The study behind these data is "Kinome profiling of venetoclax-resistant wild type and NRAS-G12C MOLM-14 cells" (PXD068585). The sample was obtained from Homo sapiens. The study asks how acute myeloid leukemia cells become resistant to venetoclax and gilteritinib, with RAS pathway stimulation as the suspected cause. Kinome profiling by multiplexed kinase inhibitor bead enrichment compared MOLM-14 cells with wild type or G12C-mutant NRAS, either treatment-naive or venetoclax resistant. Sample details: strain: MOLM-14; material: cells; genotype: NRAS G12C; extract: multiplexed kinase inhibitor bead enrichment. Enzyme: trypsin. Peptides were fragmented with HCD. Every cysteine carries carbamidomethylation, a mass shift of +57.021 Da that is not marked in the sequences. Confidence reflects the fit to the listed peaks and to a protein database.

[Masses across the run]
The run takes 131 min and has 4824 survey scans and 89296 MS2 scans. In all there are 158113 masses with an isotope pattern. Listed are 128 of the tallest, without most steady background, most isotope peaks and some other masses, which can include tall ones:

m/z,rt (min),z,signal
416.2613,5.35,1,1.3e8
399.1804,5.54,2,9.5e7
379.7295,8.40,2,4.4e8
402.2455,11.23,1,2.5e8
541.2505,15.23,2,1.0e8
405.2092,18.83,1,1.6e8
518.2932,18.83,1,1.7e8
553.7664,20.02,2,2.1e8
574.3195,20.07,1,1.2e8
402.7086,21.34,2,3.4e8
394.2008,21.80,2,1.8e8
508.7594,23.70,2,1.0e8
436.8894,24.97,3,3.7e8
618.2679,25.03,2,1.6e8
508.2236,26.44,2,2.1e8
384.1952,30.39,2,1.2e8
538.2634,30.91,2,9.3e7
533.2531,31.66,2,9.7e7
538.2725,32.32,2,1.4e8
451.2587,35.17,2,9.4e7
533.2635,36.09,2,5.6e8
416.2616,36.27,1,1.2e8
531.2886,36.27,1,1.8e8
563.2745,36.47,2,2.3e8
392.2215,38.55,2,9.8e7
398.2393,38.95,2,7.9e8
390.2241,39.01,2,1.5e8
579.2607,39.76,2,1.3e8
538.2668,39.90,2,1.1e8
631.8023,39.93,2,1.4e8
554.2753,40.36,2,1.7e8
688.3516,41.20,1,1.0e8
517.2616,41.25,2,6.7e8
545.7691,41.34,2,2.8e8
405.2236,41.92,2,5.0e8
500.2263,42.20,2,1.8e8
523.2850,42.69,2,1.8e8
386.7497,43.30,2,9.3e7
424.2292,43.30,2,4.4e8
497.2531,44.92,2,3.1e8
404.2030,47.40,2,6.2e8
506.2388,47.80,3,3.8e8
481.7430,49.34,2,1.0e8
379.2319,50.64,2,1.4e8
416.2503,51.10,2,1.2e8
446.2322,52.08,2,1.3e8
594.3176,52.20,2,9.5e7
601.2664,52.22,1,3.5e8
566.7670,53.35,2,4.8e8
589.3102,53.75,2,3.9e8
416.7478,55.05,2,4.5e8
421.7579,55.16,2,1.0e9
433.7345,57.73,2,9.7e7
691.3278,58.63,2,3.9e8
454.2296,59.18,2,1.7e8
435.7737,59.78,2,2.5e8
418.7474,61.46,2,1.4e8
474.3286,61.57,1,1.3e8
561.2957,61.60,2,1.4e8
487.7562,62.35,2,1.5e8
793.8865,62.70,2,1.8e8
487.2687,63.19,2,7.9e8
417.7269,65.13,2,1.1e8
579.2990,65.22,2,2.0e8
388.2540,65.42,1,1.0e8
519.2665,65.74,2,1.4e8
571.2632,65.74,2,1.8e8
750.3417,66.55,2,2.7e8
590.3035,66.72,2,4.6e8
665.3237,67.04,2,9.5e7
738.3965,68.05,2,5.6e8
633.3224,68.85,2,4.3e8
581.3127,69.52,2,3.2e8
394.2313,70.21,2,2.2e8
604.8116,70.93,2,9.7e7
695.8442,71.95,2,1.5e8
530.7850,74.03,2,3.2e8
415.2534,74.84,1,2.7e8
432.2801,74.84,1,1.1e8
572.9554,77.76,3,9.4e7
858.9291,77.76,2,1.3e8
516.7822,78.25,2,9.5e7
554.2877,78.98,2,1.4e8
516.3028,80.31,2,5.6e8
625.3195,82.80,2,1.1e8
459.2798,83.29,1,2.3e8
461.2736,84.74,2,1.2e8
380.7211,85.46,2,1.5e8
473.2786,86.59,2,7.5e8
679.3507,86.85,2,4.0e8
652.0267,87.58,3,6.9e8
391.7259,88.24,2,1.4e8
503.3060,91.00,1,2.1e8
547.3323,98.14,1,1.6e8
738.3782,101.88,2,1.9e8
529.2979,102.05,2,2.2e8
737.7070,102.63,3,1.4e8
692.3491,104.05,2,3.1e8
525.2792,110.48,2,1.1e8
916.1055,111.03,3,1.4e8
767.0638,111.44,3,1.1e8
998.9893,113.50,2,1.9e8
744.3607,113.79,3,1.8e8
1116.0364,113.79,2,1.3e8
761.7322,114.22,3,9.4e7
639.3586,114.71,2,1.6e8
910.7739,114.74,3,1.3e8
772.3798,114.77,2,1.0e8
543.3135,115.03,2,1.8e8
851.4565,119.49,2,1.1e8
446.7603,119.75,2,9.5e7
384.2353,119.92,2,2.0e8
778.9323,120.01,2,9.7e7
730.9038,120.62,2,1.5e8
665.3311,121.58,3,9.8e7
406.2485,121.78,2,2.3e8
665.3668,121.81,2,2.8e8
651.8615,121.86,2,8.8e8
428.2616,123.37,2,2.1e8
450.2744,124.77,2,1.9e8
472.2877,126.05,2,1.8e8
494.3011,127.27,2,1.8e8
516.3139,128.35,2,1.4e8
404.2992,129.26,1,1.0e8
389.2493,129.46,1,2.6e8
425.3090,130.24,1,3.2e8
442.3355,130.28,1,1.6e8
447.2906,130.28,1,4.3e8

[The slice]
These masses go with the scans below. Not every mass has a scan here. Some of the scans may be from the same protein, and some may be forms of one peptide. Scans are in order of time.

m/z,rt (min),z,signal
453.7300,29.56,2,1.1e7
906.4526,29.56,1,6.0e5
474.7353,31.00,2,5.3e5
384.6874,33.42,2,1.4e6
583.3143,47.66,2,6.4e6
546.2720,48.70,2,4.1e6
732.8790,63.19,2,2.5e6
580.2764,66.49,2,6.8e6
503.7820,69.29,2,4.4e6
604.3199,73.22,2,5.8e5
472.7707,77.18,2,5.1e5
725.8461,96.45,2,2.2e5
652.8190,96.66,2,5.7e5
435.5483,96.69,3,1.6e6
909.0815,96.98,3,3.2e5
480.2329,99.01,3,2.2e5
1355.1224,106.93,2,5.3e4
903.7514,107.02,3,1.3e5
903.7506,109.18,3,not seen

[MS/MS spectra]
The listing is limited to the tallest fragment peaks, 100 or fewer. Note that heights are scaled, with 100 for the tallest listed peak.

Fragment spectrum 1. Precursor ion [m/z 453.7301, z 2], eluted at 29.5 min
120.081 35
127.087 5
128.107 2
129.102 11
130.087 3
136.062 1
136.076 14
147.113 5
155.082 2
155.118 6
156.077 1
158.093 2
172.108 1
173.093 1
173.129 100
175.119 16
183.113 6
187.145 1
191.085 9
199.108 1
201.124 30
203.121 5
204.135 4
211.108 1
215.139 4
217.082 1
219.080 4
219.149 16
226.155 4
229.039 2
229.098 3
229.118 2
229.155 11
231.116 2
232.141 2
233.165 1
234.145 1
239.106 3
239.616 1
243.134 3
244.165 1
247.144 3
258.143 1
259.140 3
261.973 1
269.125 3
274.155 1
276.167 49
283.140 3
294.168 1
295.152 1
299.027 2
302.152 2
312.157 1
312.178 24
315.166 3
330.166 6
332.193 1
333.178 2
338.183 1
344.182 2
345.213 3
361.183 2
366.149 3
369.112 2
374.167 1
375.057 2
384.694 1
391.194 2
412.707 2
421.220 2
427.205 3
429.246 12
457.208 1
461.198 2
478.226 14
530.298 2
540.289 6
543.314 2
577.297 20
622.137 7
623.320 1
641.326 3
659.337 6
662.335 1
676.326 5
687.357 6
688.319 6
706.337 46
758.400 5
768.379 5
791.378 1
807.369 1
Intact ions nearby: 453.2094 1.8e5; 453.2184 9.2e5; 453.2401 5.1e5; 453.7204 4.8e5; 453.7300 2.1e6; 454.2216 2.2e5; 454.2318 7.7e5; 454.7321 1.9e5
Matched peaks: {"a2": 173.129, "y2": 276.167, "y6": 706.337, "b2": 201.124, "y5": 577.297, "y1": 175.119, "y4": 478.226, "b3": 330.166, "b2-18": 183.113, "internal LE-28": 215.139, "internal LE": 243.134, "y2-17": 259.140, "y1-17": 158.093, "y3": 391.194, "internal EV": 229.118, "y4-17": 461.198, "y4(2+)": 239.616, "internal EV-18": 211.108, "b3-18": 312.157, "internal DT": 217.082, "y3-17": 374.167}
Possible peptides:
1) SLEVSDTR (confidence 0.99)

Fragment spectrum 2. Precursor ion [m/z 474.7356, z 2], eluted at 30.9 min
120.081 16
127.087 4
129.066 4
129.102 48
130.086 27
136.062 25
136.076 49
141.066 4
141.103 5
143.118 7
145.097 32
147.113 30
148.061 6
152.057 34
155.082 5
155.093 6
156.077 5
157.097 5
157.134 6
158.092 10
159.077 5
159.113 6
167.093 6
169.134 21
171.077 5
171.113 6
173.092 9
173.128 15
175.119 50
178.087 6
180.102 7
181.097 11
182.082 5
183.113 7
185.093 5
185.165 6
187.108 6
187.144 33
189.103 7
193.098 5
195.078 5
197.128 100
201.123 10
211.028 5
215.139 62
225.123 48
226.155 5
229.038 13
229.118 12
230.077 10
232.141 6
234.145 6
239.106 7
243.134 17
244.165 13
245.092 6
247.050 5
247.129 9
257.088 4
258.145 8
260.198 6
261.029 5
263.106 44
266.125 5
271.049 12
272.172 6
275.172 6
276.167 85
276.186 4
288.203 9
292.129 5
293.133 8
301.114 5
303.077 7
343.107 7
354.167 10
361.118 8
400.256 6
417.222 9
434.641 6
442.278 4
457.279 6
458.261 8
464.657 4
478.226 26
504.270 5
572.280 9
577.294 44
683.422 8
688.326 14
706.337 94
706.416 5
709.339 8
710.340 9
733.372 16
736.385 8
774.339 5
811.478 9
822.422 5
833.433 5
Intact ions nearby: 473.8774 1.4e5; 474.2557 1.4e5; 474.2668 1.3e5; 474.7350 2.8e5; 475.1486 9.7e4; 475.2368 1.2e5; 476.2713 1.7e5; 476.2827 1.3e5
Against scan 1, this peptide measures about 42.01 Da heavier. Shared peaks include scan 1's y1, y2, y4, y5 and y6. Shifted by that mass: scan 1's b2 to 243.134.
Matched peaks: {"y6": 706.337, "y2": 276.167, "a2": 215.139, "y1": 175.119, "b2-18": 225.123, "y5": 577.294, "y4": 478.226, "b2": 243.134, "y6-18": 688.326, "y1-17": 158.092, "b3-18": 354.167}
Possible peptides:
1) [Acetyl]-SLEVSDTR (confidence 0.85)

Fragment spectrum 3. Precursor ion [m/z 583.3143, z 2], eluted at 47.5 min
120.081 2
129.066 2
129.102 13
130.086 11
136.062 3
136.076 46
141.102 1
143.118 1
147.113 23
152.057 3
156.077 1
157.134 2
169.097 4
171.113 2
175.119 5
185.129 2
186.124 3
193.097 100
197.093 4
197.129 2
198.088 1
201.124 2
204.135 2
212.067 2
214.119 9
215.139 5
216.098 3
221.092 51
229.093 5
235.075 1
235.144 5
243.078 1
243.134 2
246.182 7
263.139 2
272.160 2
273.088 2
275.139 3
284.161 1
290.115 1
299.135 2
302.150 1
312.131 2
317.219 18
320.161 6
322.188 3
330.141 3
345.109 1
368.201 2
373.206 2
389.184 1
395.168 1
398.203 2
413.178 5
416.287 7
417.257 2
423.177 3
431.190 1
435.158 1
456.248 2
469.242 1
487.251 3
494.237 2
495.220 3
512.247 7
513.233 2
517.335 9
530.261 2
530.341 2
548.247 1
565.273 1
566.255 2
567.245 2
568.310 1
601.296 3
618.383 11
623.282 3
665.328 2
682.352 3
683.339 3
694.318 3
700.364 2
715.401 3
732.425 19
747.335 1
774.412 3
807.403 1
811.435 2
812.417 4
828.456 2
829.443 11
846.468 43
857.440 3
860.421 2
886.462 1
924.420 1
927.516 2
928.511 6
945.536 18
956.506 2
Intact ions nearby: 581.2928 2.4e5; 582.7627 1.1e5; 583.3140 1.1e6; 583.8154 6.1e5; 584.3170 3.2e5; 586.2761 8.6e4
Matched peaks: {"a2": 193.097, "b2": 221.092, "immonium Y": 136.076, "y8": 846.468, "y1": 147.113, "y7": 732.425, "y3": 317.219, "y9": 945.536, "y1-18": 129.102, "y8-17": 829.443, "y1-17": 130.086, "y6": 618.383, "y5": 517.335, "internal VN": 214.119, "y4": 416.287, "y2": 246.182, "y9-17": 928.511, "b3": 320.161, "internal NN": 229.093, "internal YV-28": 235.144, "internal NT": 216.098, "y7-17": 715.401, "internal VN-28": 186.124, "internal NNT": 330.141, "internal TTVA": 373.206, "y8-18": 828.456, "internal TVA": 272.160, "internal VA": 171.113, "internal YV": 263.139, "internal NNT-18": 312.131, "internal TV": 201.124, "internal NT-18": 198.088, "internal VA-28": 143.118, "internal NNTT": 431.190, "b5": 548.247, "b3-18": 302.150}
Possible peptides:
1) GYVNNTTVAVK (confidence 0.99)

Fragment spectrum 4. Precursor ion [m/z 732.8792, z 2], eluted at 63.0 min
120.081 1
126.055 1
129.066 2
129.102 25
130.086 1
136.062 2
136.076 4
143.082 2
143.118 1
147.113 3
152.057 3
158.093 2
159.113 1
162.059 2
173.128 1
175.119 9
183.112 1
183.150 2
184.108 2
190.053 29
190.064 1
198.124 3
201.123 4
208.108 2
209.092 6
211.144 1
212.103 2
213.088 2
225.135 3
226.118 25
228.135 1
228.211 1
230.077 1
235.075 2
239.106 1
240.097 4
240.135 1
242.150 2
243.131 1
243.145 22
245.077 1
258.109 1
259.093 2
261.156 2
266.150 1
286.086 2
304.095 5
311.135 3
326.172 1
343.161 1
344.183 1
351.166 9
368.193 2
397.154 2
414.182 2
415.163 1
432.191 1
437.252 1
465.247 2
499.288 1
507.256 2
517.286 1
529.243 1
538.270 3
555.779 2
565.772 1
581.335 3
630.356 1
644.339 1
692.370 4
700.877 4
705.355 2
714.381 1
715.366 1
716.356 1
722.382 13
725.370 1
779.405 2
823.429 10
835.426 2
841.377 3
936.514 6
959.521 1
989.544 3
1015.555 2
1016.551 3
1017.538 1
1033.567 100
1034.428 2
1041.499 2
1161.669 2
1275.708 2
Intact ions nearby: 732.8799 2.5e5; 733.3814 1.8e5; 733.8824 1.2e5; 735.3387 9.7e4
Matched peaks: {"y9": 1033.567, "b1": 190.053, "internal NK": 243.145, "y6": 722.382, "y7": 823.429, "y1": 175.119, "y8": 936.514, "b2": 304.095, "prec-64(2+)": 700.877, "b2-64": 240.097, "immonium Y": 136.076, "y10(2+)": 581.335, "b3-64": 368.193, "y11": 1275.708, "a1": 162.059, "y6-17": 705.355, "b4-64": 465.247, "b3-18": 414.182, "internal PI-28": 183.150, "y1-17": 158.093, "b2-18": 286.086, "y9-18": 1015.555, "y10": 1161.669, "y9(2+)": 517.286, "b3-17": 415.163, "internal PI": 211.144, "b3": 432.191, "y3": 437.252, "b6-18": 725.370, "b4": 529.243}
Possible peptides:
1) [Acetyl]-M[Oxidation]NKPITPSTYVR (confidence 0.99)

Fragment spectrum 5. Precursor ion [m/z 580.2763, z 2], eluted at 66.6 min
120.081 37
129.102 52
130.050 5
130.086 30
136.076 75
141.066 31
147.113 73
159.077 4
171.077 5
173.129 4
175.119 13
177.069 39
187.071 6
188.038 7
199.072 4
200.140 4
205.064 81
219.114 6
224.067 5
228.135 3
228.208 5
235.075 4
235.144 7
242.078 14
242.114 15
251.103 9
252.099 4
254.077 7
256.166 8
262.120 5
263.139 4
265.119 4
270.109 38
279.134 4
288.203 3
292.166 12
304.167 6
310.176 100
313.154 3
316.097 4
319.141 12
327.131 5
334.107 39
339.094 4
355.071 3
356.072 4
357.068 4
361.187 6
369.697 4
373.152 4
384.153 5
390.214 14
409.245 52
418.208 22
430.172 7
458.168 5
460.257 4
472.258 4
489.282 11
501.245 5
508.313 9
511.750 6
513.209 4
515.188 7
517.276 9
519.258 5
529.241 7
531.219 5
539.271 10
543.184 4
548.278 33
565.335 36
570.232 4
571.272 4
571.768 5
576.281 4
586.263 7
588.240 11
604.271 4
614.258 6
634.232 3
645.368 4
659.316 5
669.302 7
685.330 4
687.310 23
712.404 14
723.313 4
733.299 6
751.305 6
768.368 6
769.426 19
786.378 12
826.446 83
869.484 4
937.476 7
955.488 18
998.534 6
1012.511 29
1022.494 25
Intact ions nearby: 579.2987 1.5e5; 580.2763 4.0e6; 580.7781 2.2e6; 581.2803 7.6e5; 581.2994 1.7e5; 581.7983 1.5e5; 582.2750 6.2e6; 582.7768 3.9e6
Matched peaks: {"y2": 310.176, "y8": 826.446, "b2": 205.064, "immonium Y": 136.076, "y1": 147.113, "y1-18": 129.102, "y3": 409.245, "a2": 177.069, "b3": 334.107, "b3-64": 270.109, "immonium F": 120.081, "y5": 565.335, "prec-64(2+)": 548.278, "b2-64": 141.066, "y1-17": 130.086, "y10": 1012.511, "b8-64": 687.310, "y7": 769.426, "y9": 955.488, "y6": 712.404, "internal GGFG": 319.141, "b9-64": 786.378, "y2-18": 292.166, "b7-64": 588.240, "y4": 508.313, "internal GVV": 256.166, "internal VY-28": 235.144, "y9-18": 937.476, "internal GE": 187.071, "internal FGV": 304.167, "internal GFGV": 361.187, "b8": 751.305, "b8-18": 733.299, "b5-64": 384.153, "prec-17(2+)": 571.768, "internal GGF": 262.120, "b6-64": 531.219, "b4-64": 327.131, "b3-18": 316.097, "a8": 723.313, "internal VY": 263.139, "prec-18(2+)": 571.272, "internal GE-28": 159.077, "b7-18": 634.232}
Possible peptides:
1) M[Oxidation]GEGGFGVVYK (confidence 0.99)

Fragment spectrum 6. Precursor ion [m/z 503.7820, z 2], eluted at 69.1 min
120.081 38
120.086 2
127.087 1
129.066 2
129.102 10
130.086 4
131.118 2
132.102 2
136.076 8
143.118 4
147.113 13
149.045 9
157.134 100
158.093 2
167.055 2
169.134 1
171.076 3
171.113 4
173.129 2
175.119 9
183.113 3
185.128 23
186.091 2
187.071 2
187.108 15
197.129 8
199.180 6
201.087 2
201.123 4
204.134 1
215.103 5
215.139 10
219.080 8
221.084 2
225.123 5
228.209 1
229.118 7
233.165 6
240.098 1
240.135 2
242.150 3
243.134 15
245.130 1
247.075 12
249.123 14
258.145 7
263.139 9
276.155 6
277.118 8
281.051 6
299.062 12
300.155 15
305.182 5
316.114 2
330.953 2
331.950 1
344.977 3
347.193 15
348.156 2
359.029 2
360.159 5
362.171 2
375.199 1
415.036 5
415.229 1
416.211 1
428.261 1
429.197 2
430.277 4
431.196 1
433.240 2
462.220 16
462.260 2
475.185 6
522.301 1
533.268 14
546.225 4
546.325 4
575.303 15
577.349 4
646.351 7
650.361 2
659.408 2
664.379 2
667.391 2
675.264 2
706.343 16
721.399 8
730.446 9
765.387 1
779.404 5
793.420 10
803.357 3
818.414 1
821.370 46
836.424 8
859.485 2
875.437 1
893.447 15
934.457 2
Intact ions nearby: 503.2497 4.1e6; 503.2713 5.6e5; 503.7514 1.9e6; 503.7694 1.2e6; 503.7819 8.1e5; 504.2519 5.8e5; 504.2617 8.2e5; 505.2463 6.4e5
Matched peaks: {"immonium F": 120.081, "y2-17": 187.108, "a2": 249.123, "y1": 147.113, "y1-18": 129.102, "y7": 730.446, "b2": 277.118, "y3": 305.182, "y1-17": 130.086, "y5": 546.325, "y8": 859.485, "y6": 659.408, "y4": 433.240, "b3": 348.156, "y4-17": 416.211, "y2": 204.134, "y4-18": 415.229}
Possible peptides:
1) FEALLQTGK (confidence 0.99)
Probable co-eluting peptide: ALDMLDAEK/2 at m/z 503.25, with b2 185.128, y2 276.155, b3 300.155, y3 347.193, b4 431.196, y4 462.220, y5 575.303, y6 706.343, y7 821.370, y8 934.457

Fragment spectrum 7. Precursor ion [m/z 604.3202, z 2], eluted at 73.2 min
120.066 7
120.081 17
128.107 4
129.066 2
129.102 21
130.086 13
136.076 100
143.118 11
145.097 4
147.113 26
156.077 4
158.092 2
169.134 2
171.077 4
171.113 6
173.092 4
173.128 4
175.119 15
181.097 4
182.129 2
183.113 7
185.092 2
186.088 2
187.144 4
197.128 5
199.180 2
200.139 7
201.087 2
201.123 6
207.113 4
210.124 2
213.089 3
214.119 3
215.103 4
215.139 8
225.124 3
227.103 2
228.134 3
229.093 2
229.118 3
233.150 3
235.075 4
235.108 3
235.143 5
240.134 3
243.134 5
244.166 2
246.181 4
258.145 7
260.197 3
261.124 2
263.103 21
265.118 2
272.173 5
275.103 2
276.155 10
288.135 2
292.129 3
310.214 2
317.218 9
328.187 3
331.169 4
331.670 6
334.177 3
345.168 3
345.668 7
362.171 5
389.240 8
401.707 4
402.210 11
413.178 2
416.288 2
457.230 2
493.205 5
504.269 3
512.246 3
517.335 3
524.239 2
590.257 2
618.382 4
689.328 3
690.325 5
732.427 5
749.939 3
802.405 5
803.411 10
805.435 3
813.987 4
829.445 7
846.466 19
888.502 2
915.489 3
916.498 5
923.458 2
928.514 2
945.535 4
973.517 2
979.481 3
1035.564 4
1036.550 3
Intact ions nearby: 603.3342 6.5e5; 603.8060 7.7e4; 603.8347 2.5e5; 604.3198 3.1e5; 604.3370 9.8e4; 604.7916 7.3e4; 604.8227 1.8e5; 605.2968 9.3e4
Against scan 3, the neutral mass is about 42.01 Da heavier. Shared peaks include that scan's y2, y3, y4, y5, y6, y7, y8 and y9. Moved by the same mass: that scan's b2 to 263.103, b3 to 362.171, b5 to 590.257.
Matched peaks: {"immonium Y": 136.076, "y1": 147.113, "y1-18": 129.102, "b2": 263.103, "y8": 846.466, "y1-17": 130.086, "y3": 317.218, "y8-17": 829.445, "y7": 732.427, "b3": 362.171, "y9": 945.535, "y6": 618.382, "y2": 246.181, "a3": 334.177, "y5": 517.335, "a2": 235.108, "y4": 416.288, "b5": 590.257, "y9-17": 928.514}
Possible peptides:
1) [Acetyl]-GYVNNTTVAVK (confidence 0.85)

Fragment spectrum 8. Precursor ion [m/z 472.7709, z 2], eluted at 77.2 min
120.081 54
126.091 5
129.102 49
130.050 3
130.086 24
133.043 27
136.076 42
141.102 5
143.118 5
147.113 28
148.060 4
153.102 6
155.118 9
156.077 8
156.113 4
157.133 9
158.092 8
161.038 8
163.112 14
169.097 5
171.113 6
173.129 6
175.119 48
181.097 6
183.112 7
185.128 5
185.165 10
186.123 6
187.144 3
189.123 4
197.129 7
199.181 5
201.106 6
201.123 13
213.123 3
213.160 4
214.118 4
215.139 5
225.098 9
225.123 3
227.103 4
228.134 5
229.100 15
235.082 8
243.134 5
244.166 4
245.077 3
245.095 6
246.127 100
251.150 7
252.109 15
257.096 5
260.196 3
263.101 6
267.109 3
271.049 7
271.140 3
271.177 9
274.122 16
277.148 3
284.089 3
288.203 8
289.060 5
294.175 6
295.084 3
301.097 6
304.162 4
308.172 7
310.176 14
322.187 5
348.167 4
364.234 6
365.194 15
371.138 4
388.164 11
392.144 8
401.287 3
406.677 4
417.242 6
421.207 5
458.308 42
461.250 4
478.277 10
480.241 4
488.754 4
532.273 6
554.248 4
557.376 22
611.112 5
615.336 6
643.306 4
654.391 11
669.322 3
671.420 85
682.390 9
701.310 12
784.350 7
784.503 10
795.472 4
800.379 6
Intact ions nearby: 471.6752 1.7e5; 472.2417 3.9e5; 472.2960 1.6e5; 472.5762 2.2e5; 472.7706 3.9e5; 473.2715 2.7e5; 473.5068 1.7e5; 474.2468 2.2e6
Matched peaks: {"a2": 246.127, "y6": 671.420, "y1": 175.119, "y4": 458.308, "a1": 133.043, "y5": 557.376, "b2": 274.122, "b3": 388.164, "y6-17": 654.391, "y7": 784.503, "y2-17": 271.177, "y2": 288.203, "y1-17": 158.092, "b3-17": 371.138, "internal NVG": 271.140, "y3": 401.287}
Possible peptides:
1) CLNVGLIR (confidence 0.99)
Probable co-eluting peptide: NHLLHVFDEYK/3 at m/z 472.24, with y1 147.113, b2 252.109, y2 310.176, b3 365.194, b4 478.277, y4 554.248, b5 615.336, y5 701.310, y6 800.379

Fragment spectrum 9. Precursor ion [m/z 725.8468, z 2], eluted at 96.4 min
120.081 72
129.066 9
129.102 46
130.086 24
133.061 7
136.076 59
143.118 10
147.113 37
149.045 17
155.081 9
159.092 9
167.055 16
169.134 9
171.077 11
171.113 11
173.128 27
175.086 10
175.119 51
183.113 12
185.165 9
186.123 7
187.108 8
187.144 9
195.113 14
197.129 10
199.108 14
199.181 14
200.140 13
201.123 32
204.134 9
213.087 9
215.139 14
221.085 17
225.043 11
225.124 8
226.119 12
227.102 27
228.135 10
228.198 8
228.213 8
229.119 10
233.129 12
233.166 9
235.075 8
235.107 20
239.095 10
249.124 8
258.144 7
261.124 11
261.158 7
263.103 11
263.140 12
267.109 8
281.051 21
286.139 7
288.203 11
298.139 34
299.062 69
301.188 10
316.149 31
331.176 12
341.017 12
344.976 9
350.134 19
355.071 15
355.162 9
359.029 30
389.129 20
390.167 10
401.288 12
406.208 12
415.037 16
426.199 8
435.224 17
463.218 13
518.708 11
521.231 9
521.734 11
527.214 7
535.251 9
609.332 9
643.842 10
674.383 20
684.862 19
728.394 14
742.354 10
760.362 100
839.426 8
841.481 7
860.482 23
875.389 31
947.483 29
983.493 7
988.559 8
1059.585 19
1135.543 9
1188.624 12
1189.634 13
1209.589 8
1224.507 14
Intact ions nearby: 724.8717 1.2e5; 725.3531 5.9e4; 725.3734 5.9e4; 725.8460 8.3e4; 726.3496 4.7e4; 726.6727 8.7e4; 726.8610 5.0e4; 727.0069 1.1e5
Matched peaks: {"y6": 760.362, "immonium F": 120.081, "y1-18": 129.102, "y1": 147.113, "b3-18": 298.139, "b2": 201.123, "y7": 875.389, "b3": 316.149, "a2": 173.128, "y1-17": 130.086, "internal SDF": 350.134, "a4": 435.224, "b4": 463.218, "b2-18": 183.113, "y3": 406.208, "y2-18": 331.176, "y6-18": 742.354, "internal PQE": 355.162, "y4": 535.251, "y9": 1135.543, "immonium W": 159.092}
Possible peptides:
1) LSDFIDPQEGW[Oxidation]K (confidence 0.75)

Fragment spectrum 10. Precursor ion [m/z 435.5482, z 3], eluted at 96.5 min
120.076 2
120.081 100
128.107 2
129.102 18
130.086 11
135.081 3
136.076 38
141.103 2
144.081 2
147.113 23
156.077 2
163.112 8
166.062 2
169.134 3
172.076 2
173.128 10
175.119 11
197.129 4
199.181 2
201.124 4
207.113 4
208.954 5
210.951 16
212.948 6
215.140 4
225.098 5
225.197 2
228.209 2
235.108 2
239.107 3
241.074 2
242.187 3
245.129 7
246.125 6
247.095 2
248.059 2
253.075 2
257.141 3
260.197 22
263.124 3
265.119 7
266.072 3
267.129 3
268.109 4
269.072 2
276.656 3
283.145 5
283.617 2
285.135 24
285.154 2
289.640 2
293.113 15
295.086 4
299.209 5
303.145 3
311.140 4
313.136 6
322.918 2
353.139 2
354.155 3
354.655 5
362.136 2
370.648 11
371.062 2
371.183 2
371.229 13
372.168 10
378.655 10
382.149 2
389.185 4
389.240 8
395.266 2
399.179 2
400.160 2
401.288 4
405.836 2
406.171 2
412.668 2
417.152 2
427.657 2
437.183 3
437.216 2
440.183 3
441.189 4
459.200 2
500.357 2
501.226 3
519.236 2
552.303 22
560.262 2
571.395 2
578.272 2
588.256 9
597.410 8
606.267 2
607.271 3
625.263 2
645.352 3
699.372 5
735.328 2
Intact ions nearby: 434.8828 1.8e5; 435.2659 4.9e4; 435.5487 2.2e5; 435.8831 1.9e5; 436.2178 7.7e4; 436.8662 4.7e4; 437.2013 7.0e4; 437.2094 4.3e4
Matched peaks: {"immonium F": 120.081, "immonium Y": 136.076, "b2": 285.135, "y1": 147.113, "y4": 552.303, "y2": 260.197, "y1-18": 129.102, "internal YE": 293.113, "y3-18": 371.229, "y1-17": 130.086, "b3": 372.168, "b5-18": 588.256, "y3": 389.240, "internal YE-28": 265.119, "internal FY-28": 283.145, "y5": 699.372, "internal HS": 225.098, "internal SF-28": 207.113, "internal FY": 311.140, "y4(2+)": 276.656, "internal FYE": 440.183, "b3-18": 354.155, "a2": 257.141, "b4-18": 501.226, "y2-18": 242.187, "b4": 519.236, "b5": 606.267, "internal HSFS": 459.200, "internal SF": 235.108, "a5": 578.272, "b6-18": 735.328}
Possible peptides:
1) FHSFSFYELK (confidence 0.99)

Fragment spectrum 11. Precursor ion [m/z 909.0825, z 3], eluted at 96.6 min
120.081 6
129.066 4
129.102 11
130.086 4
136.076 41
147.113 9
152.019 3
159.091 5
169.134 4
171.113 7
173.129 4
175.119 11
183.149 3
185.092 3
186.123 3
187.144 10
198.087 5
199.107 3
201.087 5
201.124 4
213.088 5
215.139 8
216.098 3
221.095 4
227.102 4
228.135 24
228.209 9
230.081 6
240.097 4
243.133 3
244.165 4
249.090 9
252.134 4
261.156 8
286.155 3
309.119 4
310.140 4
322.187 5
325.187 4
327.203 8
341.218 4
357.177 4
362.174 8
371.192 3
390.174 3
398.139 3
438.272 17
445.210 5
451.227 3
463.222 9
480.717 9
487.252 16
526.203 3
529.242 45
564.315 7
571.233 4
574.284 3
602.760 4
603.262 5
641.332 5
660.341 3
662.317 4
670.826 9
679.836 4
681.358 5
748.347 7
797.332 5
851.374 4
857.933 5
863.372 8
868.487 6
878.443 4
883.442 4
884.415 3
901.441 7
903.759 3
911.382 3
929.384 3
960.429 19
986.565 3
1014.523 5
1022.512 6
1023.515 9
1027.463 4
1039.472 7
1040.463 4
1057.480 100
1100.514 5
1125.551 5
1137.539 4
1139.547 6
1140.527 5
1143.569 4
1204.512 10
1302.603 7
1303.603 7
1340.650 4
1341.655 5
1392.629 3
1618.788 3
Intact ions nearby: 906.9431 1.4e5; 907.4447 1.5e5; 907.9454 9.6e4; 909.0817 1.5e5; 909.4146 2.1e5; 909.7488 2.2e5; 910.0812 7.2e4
Matched peaks: {"y10": 1057.480, "y10(2+)": 529.242, "immonium Y": 136.076, "internal VQ": 228.135, "y9": 960.429, "y4": 487.252, "y1-18": 129.102, "y11": 1204.512, "a2": 187.144, "y1": 147.113, "y9(2+)": 480.717, "internal M[Oxidation]T": 249.090, "b4": 463.222, "b3": 362.174, "y2": 261.156, "b2": 215.139, "y8": 863.372, "y23-18(2+)": 1303.603, "y7": 748.347, "b8": 901.441, "y10-18": 1039.472, "internal TP-28": 171.113, "b12-18 M+1": 1341.655, "b9": 1014.523, "y11(2+) M+1": 603.262, "b10-18": 1125.551, "internal PVQNLE": 681.358, "b4-18": 445.210, "internal QS-18": 198.087, "b6-18": 641.332, "internal PD": 213.088, "b10": 1143.569, "internal NLE": 357.177, "y11(2+)": 602.760, "internal PVQ": 325.187, "y1-17": 130.086, "internal M[Oxidation]T-28": 221.095, "internal PE": 227.102, "internal PPDSSS": 571.233, "internal PPD": 310.140, "b8-18": 883.442, "b12-18": 1340.650, "y5": 574.284, "internal LEQ": 371.192, "b8-17": 884.415, "internal QS": 216.098, "internal TP": 199.107, "internal SP": 185.092, "internal LE": 243.133, "internal SYM[Oxidation]": 398.139}
Possible peptides:
1) TLM[Oxidation]TPVQNLEQSYM[Oxidation]PPDSSSPENK (confidence 0.99)

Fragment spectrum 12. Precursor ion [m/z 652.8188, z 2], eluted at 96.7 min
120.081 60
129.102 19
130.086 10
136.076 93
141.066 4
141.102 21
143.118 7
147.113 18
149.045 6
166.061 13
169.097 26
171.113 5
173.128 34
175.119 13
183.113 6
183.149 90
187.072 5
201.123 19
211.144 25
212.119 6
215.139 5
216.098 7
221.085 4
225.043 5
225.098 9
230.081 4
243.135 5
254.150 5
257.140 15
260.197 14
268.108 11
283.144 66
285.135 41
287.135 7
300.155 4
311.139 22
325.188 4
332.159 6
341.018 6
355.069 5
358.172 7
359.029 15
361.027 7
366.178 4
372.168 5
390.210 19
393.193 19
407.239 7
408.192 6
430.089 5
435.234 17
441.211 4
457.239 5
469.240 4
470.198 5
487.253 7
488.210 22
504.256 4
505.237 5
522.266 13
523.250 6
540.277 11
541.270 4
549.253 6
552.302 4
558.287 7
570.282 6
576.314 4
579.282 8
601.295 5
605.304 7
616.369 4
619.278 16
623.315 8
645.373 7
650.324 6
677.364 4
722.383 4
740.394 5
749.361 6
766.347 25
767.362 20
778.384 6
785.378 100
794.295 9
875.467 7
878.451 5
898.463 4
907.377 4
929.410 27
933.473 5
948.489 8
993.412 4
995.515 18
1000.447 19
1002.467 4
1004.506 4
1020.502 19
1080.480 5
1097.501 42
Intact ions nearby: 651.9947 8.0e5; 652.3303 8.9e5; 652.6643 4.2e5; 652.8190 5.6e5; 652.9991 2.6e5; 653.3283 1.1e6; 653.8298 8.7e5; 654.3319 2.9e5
The same neutral mass as scan 10, in a different charge state and at about the same time. Recurring here: scan 10's b2, b3, y1, y2 and y4.
Matched peaks: {"immonium Y": 136.076, "immonium F": 120.081, "b2": 285.135, "y1-18": 129.102, "y8": 1020.502, "y1": 147.113, "a2": 257.140, "y2": 260.197, "y1-17": 130.086, "y9(2+)": 579.282, "y9-18(2+)": 570.282, "y7": 933.473, "b3": 372.168, "y4": 552.302}
Possible peptides:
1) FHSFSFYELK (confidence 0.99)
Probable co-eluting peptide: FYPIPSLHSTGS/2 at m/z 653.33, with b2 311.139, b3 408.192, y5 488.210, y6 601.295, y8 785.378, y9 898.463, y10 995.515

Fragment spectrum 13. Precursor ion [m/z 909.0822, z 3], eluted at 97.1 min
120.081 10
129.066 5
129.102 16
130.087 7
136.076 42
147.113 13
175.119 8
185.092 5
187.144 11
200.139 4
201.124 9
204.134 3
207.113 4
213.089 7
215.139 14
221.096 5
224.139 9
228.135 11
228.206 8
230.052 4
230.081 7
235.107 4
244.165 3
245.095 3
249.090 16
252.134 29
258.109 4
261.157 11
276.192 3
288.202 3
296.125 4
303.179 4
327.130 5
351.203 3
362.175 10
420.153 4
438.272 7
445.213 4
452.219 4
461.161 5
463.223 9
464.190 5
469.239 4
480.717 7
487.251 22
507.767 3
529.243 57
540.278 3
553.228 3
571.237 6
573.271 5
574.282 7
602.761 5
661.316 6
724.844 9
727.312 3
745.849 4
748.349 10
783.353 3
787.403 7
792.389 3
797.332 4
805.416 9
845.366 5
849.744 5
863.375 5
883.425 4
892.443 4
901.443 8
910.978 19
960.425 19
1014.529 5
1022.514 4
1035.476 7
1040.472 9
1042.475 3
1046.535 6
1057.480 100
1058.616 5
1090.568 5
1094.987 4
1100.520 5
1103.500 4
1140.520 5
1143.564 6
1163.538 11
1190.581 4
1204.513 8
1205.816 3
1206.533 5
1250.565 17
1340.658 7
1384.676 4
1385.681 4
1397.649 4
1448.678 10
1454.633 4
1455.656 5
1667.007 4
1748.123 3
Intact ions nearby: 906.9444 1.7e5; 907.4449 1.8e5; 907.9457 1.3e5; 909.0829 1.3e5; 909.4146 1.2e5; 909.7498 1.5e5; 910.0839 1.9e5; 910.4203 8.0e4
The same precursor as scan 11 and at about the same time. Shared peaks include that scan's y7, y8, y9, y9(2+), y10, y10(2+), y11 and y11(2+).
Matched peaks: {"y10": 1057.480, "y10(2+)": 529.243, "immonium Y": 136.076, "y4": 487.251, "y9": 960.425, "internal M[Oxidation]T": 249.090, "y1-18": 129.102, "b2": 215.139, "y1": 147.113, "y2": 261.157, "a2": 187.144, "internal VQ": 228.135, "y7": 748.349, "b3": 362.175, "b4": 463.223, "y11": 1204.513, "b8": 901.443, "b7": 787.403, "y1-17": 130.087, "internal PD": 213.089, "y9(2+)": 480.717, "y5": 574.282, "b12-18": 1340.658, "internal PPDSSS": 571.237, "b10": 1143.564, "y6": 661.316, "internal M[Oxidation]T-28": 221.096, "y8": 863.375, "y8-18": 845.366, "y11-64": 1140.520, "internal SP": 185.092, "b9": 1014.529, "y11(2+)": 602.761, "internal EQ": 258.109, "internal VQ-28": 200.139, "b4-18": 445.213, "y4-18": 469.239, "internal M[Oxidation]P": 245.095}
Possible peptides:
1) TLM[Oxidation]TPVQNLEQSYM[Oxidation]PPDSSSPENK (confidence 0.99)

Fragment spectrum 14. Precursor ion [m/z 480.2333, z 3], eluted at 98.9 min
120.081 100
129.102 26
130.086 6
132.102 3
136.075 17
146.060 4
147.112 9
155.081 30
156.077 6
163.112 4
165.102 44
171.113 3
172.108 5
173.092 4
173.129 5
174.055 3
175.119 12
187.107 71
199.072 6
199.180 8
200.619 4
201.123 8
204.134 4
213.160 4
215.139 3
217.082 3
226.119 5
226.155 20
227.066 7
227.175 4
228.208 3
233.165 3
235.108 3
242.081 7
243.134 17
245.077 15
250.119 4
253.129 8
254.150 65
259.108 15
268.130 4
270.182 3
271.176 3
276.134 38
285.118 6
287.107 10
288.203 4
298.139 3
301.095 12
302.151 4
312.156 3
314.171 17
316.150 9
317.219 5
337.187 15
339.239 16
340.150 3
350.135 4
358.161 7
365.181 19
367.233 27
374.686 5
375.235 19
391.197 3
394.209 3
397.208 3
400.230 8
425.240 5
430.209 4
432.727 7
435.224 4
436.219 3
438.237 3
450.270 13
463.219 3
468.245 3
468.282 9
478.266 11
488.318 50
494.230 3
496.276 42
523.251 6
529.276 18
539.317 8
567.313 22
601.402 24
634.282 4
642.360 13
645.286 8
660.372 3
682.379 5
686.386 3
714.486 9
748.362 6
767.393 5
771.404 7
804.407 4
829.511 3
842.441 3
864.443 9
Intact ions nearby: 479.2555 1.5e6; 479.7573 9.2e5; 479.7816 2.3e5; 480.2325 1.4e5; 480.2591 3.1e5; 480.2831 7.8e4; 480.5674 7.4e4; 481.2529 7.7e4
Matched peaks: {"immonium F": 120.081, "y1-18": 129.102, "y2": 337.187, "b3": 316.150, "y1": 147.112, "b2": 201.123, "y4": 523.251, "y1-17": 130.086, "y6": 748.362, "y6(2+)": 374.686, "a2": 173.129, "a4": 435.224, "y5-17": 634.282, "b4": 463.219, "y3": 394.209, "b3-18": 298.139}
Possible peptides:
1) LSDFIDPQEGW[Trp->Kynurenin]K (confidence 0.75)

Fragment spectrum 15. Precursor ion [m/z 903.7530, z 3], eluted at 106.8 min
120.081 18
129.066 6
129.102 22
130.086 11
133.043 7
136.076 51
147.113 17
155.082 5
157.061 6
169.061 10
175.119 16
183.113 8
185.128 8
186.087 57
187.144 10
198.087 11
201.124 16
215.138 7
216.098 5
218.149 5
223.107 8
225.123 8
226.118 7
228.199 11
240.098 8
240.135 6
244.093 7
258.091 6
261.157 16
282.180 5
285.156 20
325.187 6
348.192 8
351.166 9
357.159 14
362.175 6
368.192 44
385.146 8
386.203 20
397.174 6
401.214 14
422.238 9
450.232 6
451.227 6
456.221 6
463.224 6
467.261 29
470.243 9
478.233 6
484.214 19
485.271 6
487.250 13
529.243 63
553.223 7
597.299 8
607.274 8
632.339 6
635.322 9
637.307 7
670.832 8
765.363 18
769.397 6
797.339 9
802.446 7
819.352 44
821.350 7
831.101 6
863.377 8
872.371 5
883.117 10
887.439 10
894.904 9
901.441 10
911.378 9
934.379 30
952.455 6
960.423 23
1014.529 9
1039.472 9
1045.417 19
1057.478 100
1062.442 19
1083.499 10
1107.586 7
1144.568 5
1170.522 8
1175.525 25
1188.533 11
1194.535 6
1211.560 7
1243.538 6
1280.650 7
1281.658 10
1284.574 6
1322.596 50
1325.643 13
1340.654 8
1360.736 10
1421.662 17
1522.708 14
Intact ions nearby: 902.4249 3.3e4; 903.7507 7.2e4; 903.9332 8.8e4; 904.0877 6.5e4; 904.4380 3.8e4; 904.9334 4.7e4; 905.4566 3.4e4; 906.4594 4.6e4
Relative to scan 13, this peptide measures about 15.99 Da lighter. Shared peaks include that scan's b9, y1, y2, y4, y8, y9, y10 and y10(2+). Moved by the same mass: that scan's y11 to 1188.533.
Matched peaks: {"y10": 1057.478, "y10(2+)": 529.243, "immonium Y": 136.076, "y9": 960.423, "y1-18": 129.102, "y1": 147.113, "y2": 261.157, "y4": 487.250, "y1-17": 130.086, "y11": 1188.533, "b8": 901.441, "a2": 187.144, "y10-18": 1039.472, "b9": 1014.529, "b12-18": 1340.654, "y11-18": 1170.522, "y8": 863.377, "b2": 215.138, "b3": 362.175, "internal PPDS": 397.174, "b7-18": 769.397, "b4": 463.224, "internal PVQ": 325.187}
Possible peptides:
1) TLM[Oxidation]TPVQNLEQSYMPPDSSSPENK (confidence 0.99)
Probable co-eluting peptide: ANVTVFLQDPDEEMAK/2 at m/z 903.93, with b2 186.087, y2 218.149, b3 285.156, b4 386.203, y4 478.233, b5 485.271, y5 607.274, b6 632.339, y7 819.352, y8 934.379, y9 1062.442, y10 1175.525, y11 1322.596, y12 1421.662, y13 1522.708

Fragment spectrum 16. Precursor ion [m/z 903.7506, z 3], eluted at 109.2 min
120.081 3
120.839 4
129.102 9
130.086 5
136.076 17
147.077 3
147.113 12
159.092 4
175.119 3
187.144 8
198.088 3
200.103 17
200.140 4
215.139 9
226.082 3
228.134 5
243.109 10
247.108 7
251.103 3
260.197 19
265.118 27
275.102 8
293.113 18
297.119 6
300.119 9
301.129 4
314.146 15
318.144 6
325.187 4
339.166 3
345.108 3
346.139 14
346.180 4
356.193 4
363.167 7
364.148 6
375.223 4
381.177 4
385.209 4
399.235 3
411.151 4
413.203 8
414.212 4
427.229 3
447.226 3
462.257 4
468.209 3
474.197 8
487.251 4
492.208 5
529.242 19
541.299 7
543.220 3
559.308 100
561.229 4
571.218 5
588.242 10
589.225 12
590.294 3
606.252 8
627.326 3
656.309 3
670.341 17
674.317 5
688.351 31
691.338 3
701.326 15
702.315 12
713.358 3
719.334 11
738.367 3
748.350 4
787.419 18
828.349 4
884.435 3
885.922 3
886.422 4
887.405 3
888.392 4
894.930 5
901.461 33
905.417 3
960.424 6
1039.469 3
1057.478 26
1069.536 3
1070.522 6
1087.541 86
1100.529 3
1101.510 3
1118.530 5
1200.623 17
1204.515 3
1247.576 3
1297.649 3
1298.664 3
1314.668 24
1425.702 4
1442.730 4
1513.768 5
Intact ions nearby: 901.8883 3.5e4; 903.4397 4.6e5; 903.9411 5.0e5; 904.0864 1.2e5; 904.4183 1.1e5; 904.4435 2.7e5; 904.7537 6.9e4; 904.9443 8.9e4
Same precursor as scan 15, but 2 min later. A modification may sit on another residue here, which would move the fragments between the two sites. The peaks in common include that scan's b2, y1, y4, y9, y10 and y10(2+).
Matched peaks: {"y10": 1057.478, "y10(2+)": 529.242, "immonium Y": 136.076, "y1": 147.113, "y1-18": 129.102, "b2": 215.139, "a2": 187.144, "y9": 960.424, "y1-17": 130.086, "y4": 487.251, "y7": 748.350, "b3": 346.180, "b4": 447.226, "y11": 1204.515, "y10-18": 1039.469}
Possible peptides:
1) TLMTPVQNLEQSYM[Oxidation]PPDSSSPENK (confidence 0.90)
Probable co-eluting peptide: EYAQNIWNVEPSDLK/2 at m/z 903.44, with y2 260.197, b2 293.113, b3 364.148, y3 375.223, y4 462.257, b4 492.208, y5 559.308, b5 606.252, y6 688.351, b6 719.334, y7 787.419, y8 901.461, b7 905.417, y9 1087.541, b9 1118.530, y10 1200.623, b10 1247.576, y11 1314.668, y12 1442.730, y13 1513.768

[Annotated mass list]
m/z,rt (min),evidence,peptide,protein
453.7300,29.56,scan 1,SLEVSDTR,IRAK4
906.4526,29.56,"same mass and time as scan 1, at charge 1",SLEVSDTR,IRAK4
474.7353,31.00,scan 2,[Acetyl]-SLEVSDTR,IRAK4
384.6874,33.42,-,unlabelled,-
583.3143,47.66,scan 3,GYVNNTTVAVK,IRAK4
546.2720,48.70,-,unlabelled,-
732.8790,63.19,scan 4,[Acetyl]-M[Oxidation]NKPITPSTYVR,IRAK4
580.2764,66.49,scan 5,M[Oxidation]GEGGFGVVYK,IRAK4
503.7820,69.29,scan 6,FEALLQTGK,IRAK4
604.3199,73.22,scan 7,[Acetyl]-GYVNNTTVAVK,IRAK4
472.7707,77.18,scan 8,CLNVGLIR,IRAK4
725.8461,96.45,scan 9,LSDFIDPQEGW[Oxidation]K (uncertain),"IRAK4, if the peptide is right"
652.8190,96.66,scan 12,FHSFSFYELK,IRAK4
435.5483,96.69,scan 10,FHSFSFYELK,IRAK4
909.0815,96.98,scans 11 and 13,TLM[Oxidation]TPVQNLEQSYM[Oxidation]PPDSSSPENK,IRAK4
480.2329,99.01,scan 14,LSDFIDPQEGW[Trp->Kynurenin]K (uncertain),"IRAK4, if the peptide is right"
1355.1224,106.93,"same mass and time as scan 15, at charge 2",TLM[Oxidation]TPVQNLEQSYMPPDSSSPENK,IRAK4
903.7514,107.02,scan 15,TLM[Oxidation]TPVQNLEQSYMPPDSSSPENK,IRAK4
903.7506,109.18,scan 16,TLMTPVQNLEQSYM[Oxidation]PPDSSSPENK,IRAK4

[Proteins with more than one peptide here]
- Scans 1, 2, 3, 4, 5, 6, 7, 8, 10, 11, 12, 13, 15 and 16: 8 peptides of Interleukin-1 receptor-associated kinase 4 (IRAK4, Q9NWZ3). These scans cover residues 1-20, 56-64, 133-174 and 192-213 of its 460 residues. Scans 9 and 14 may belong here too.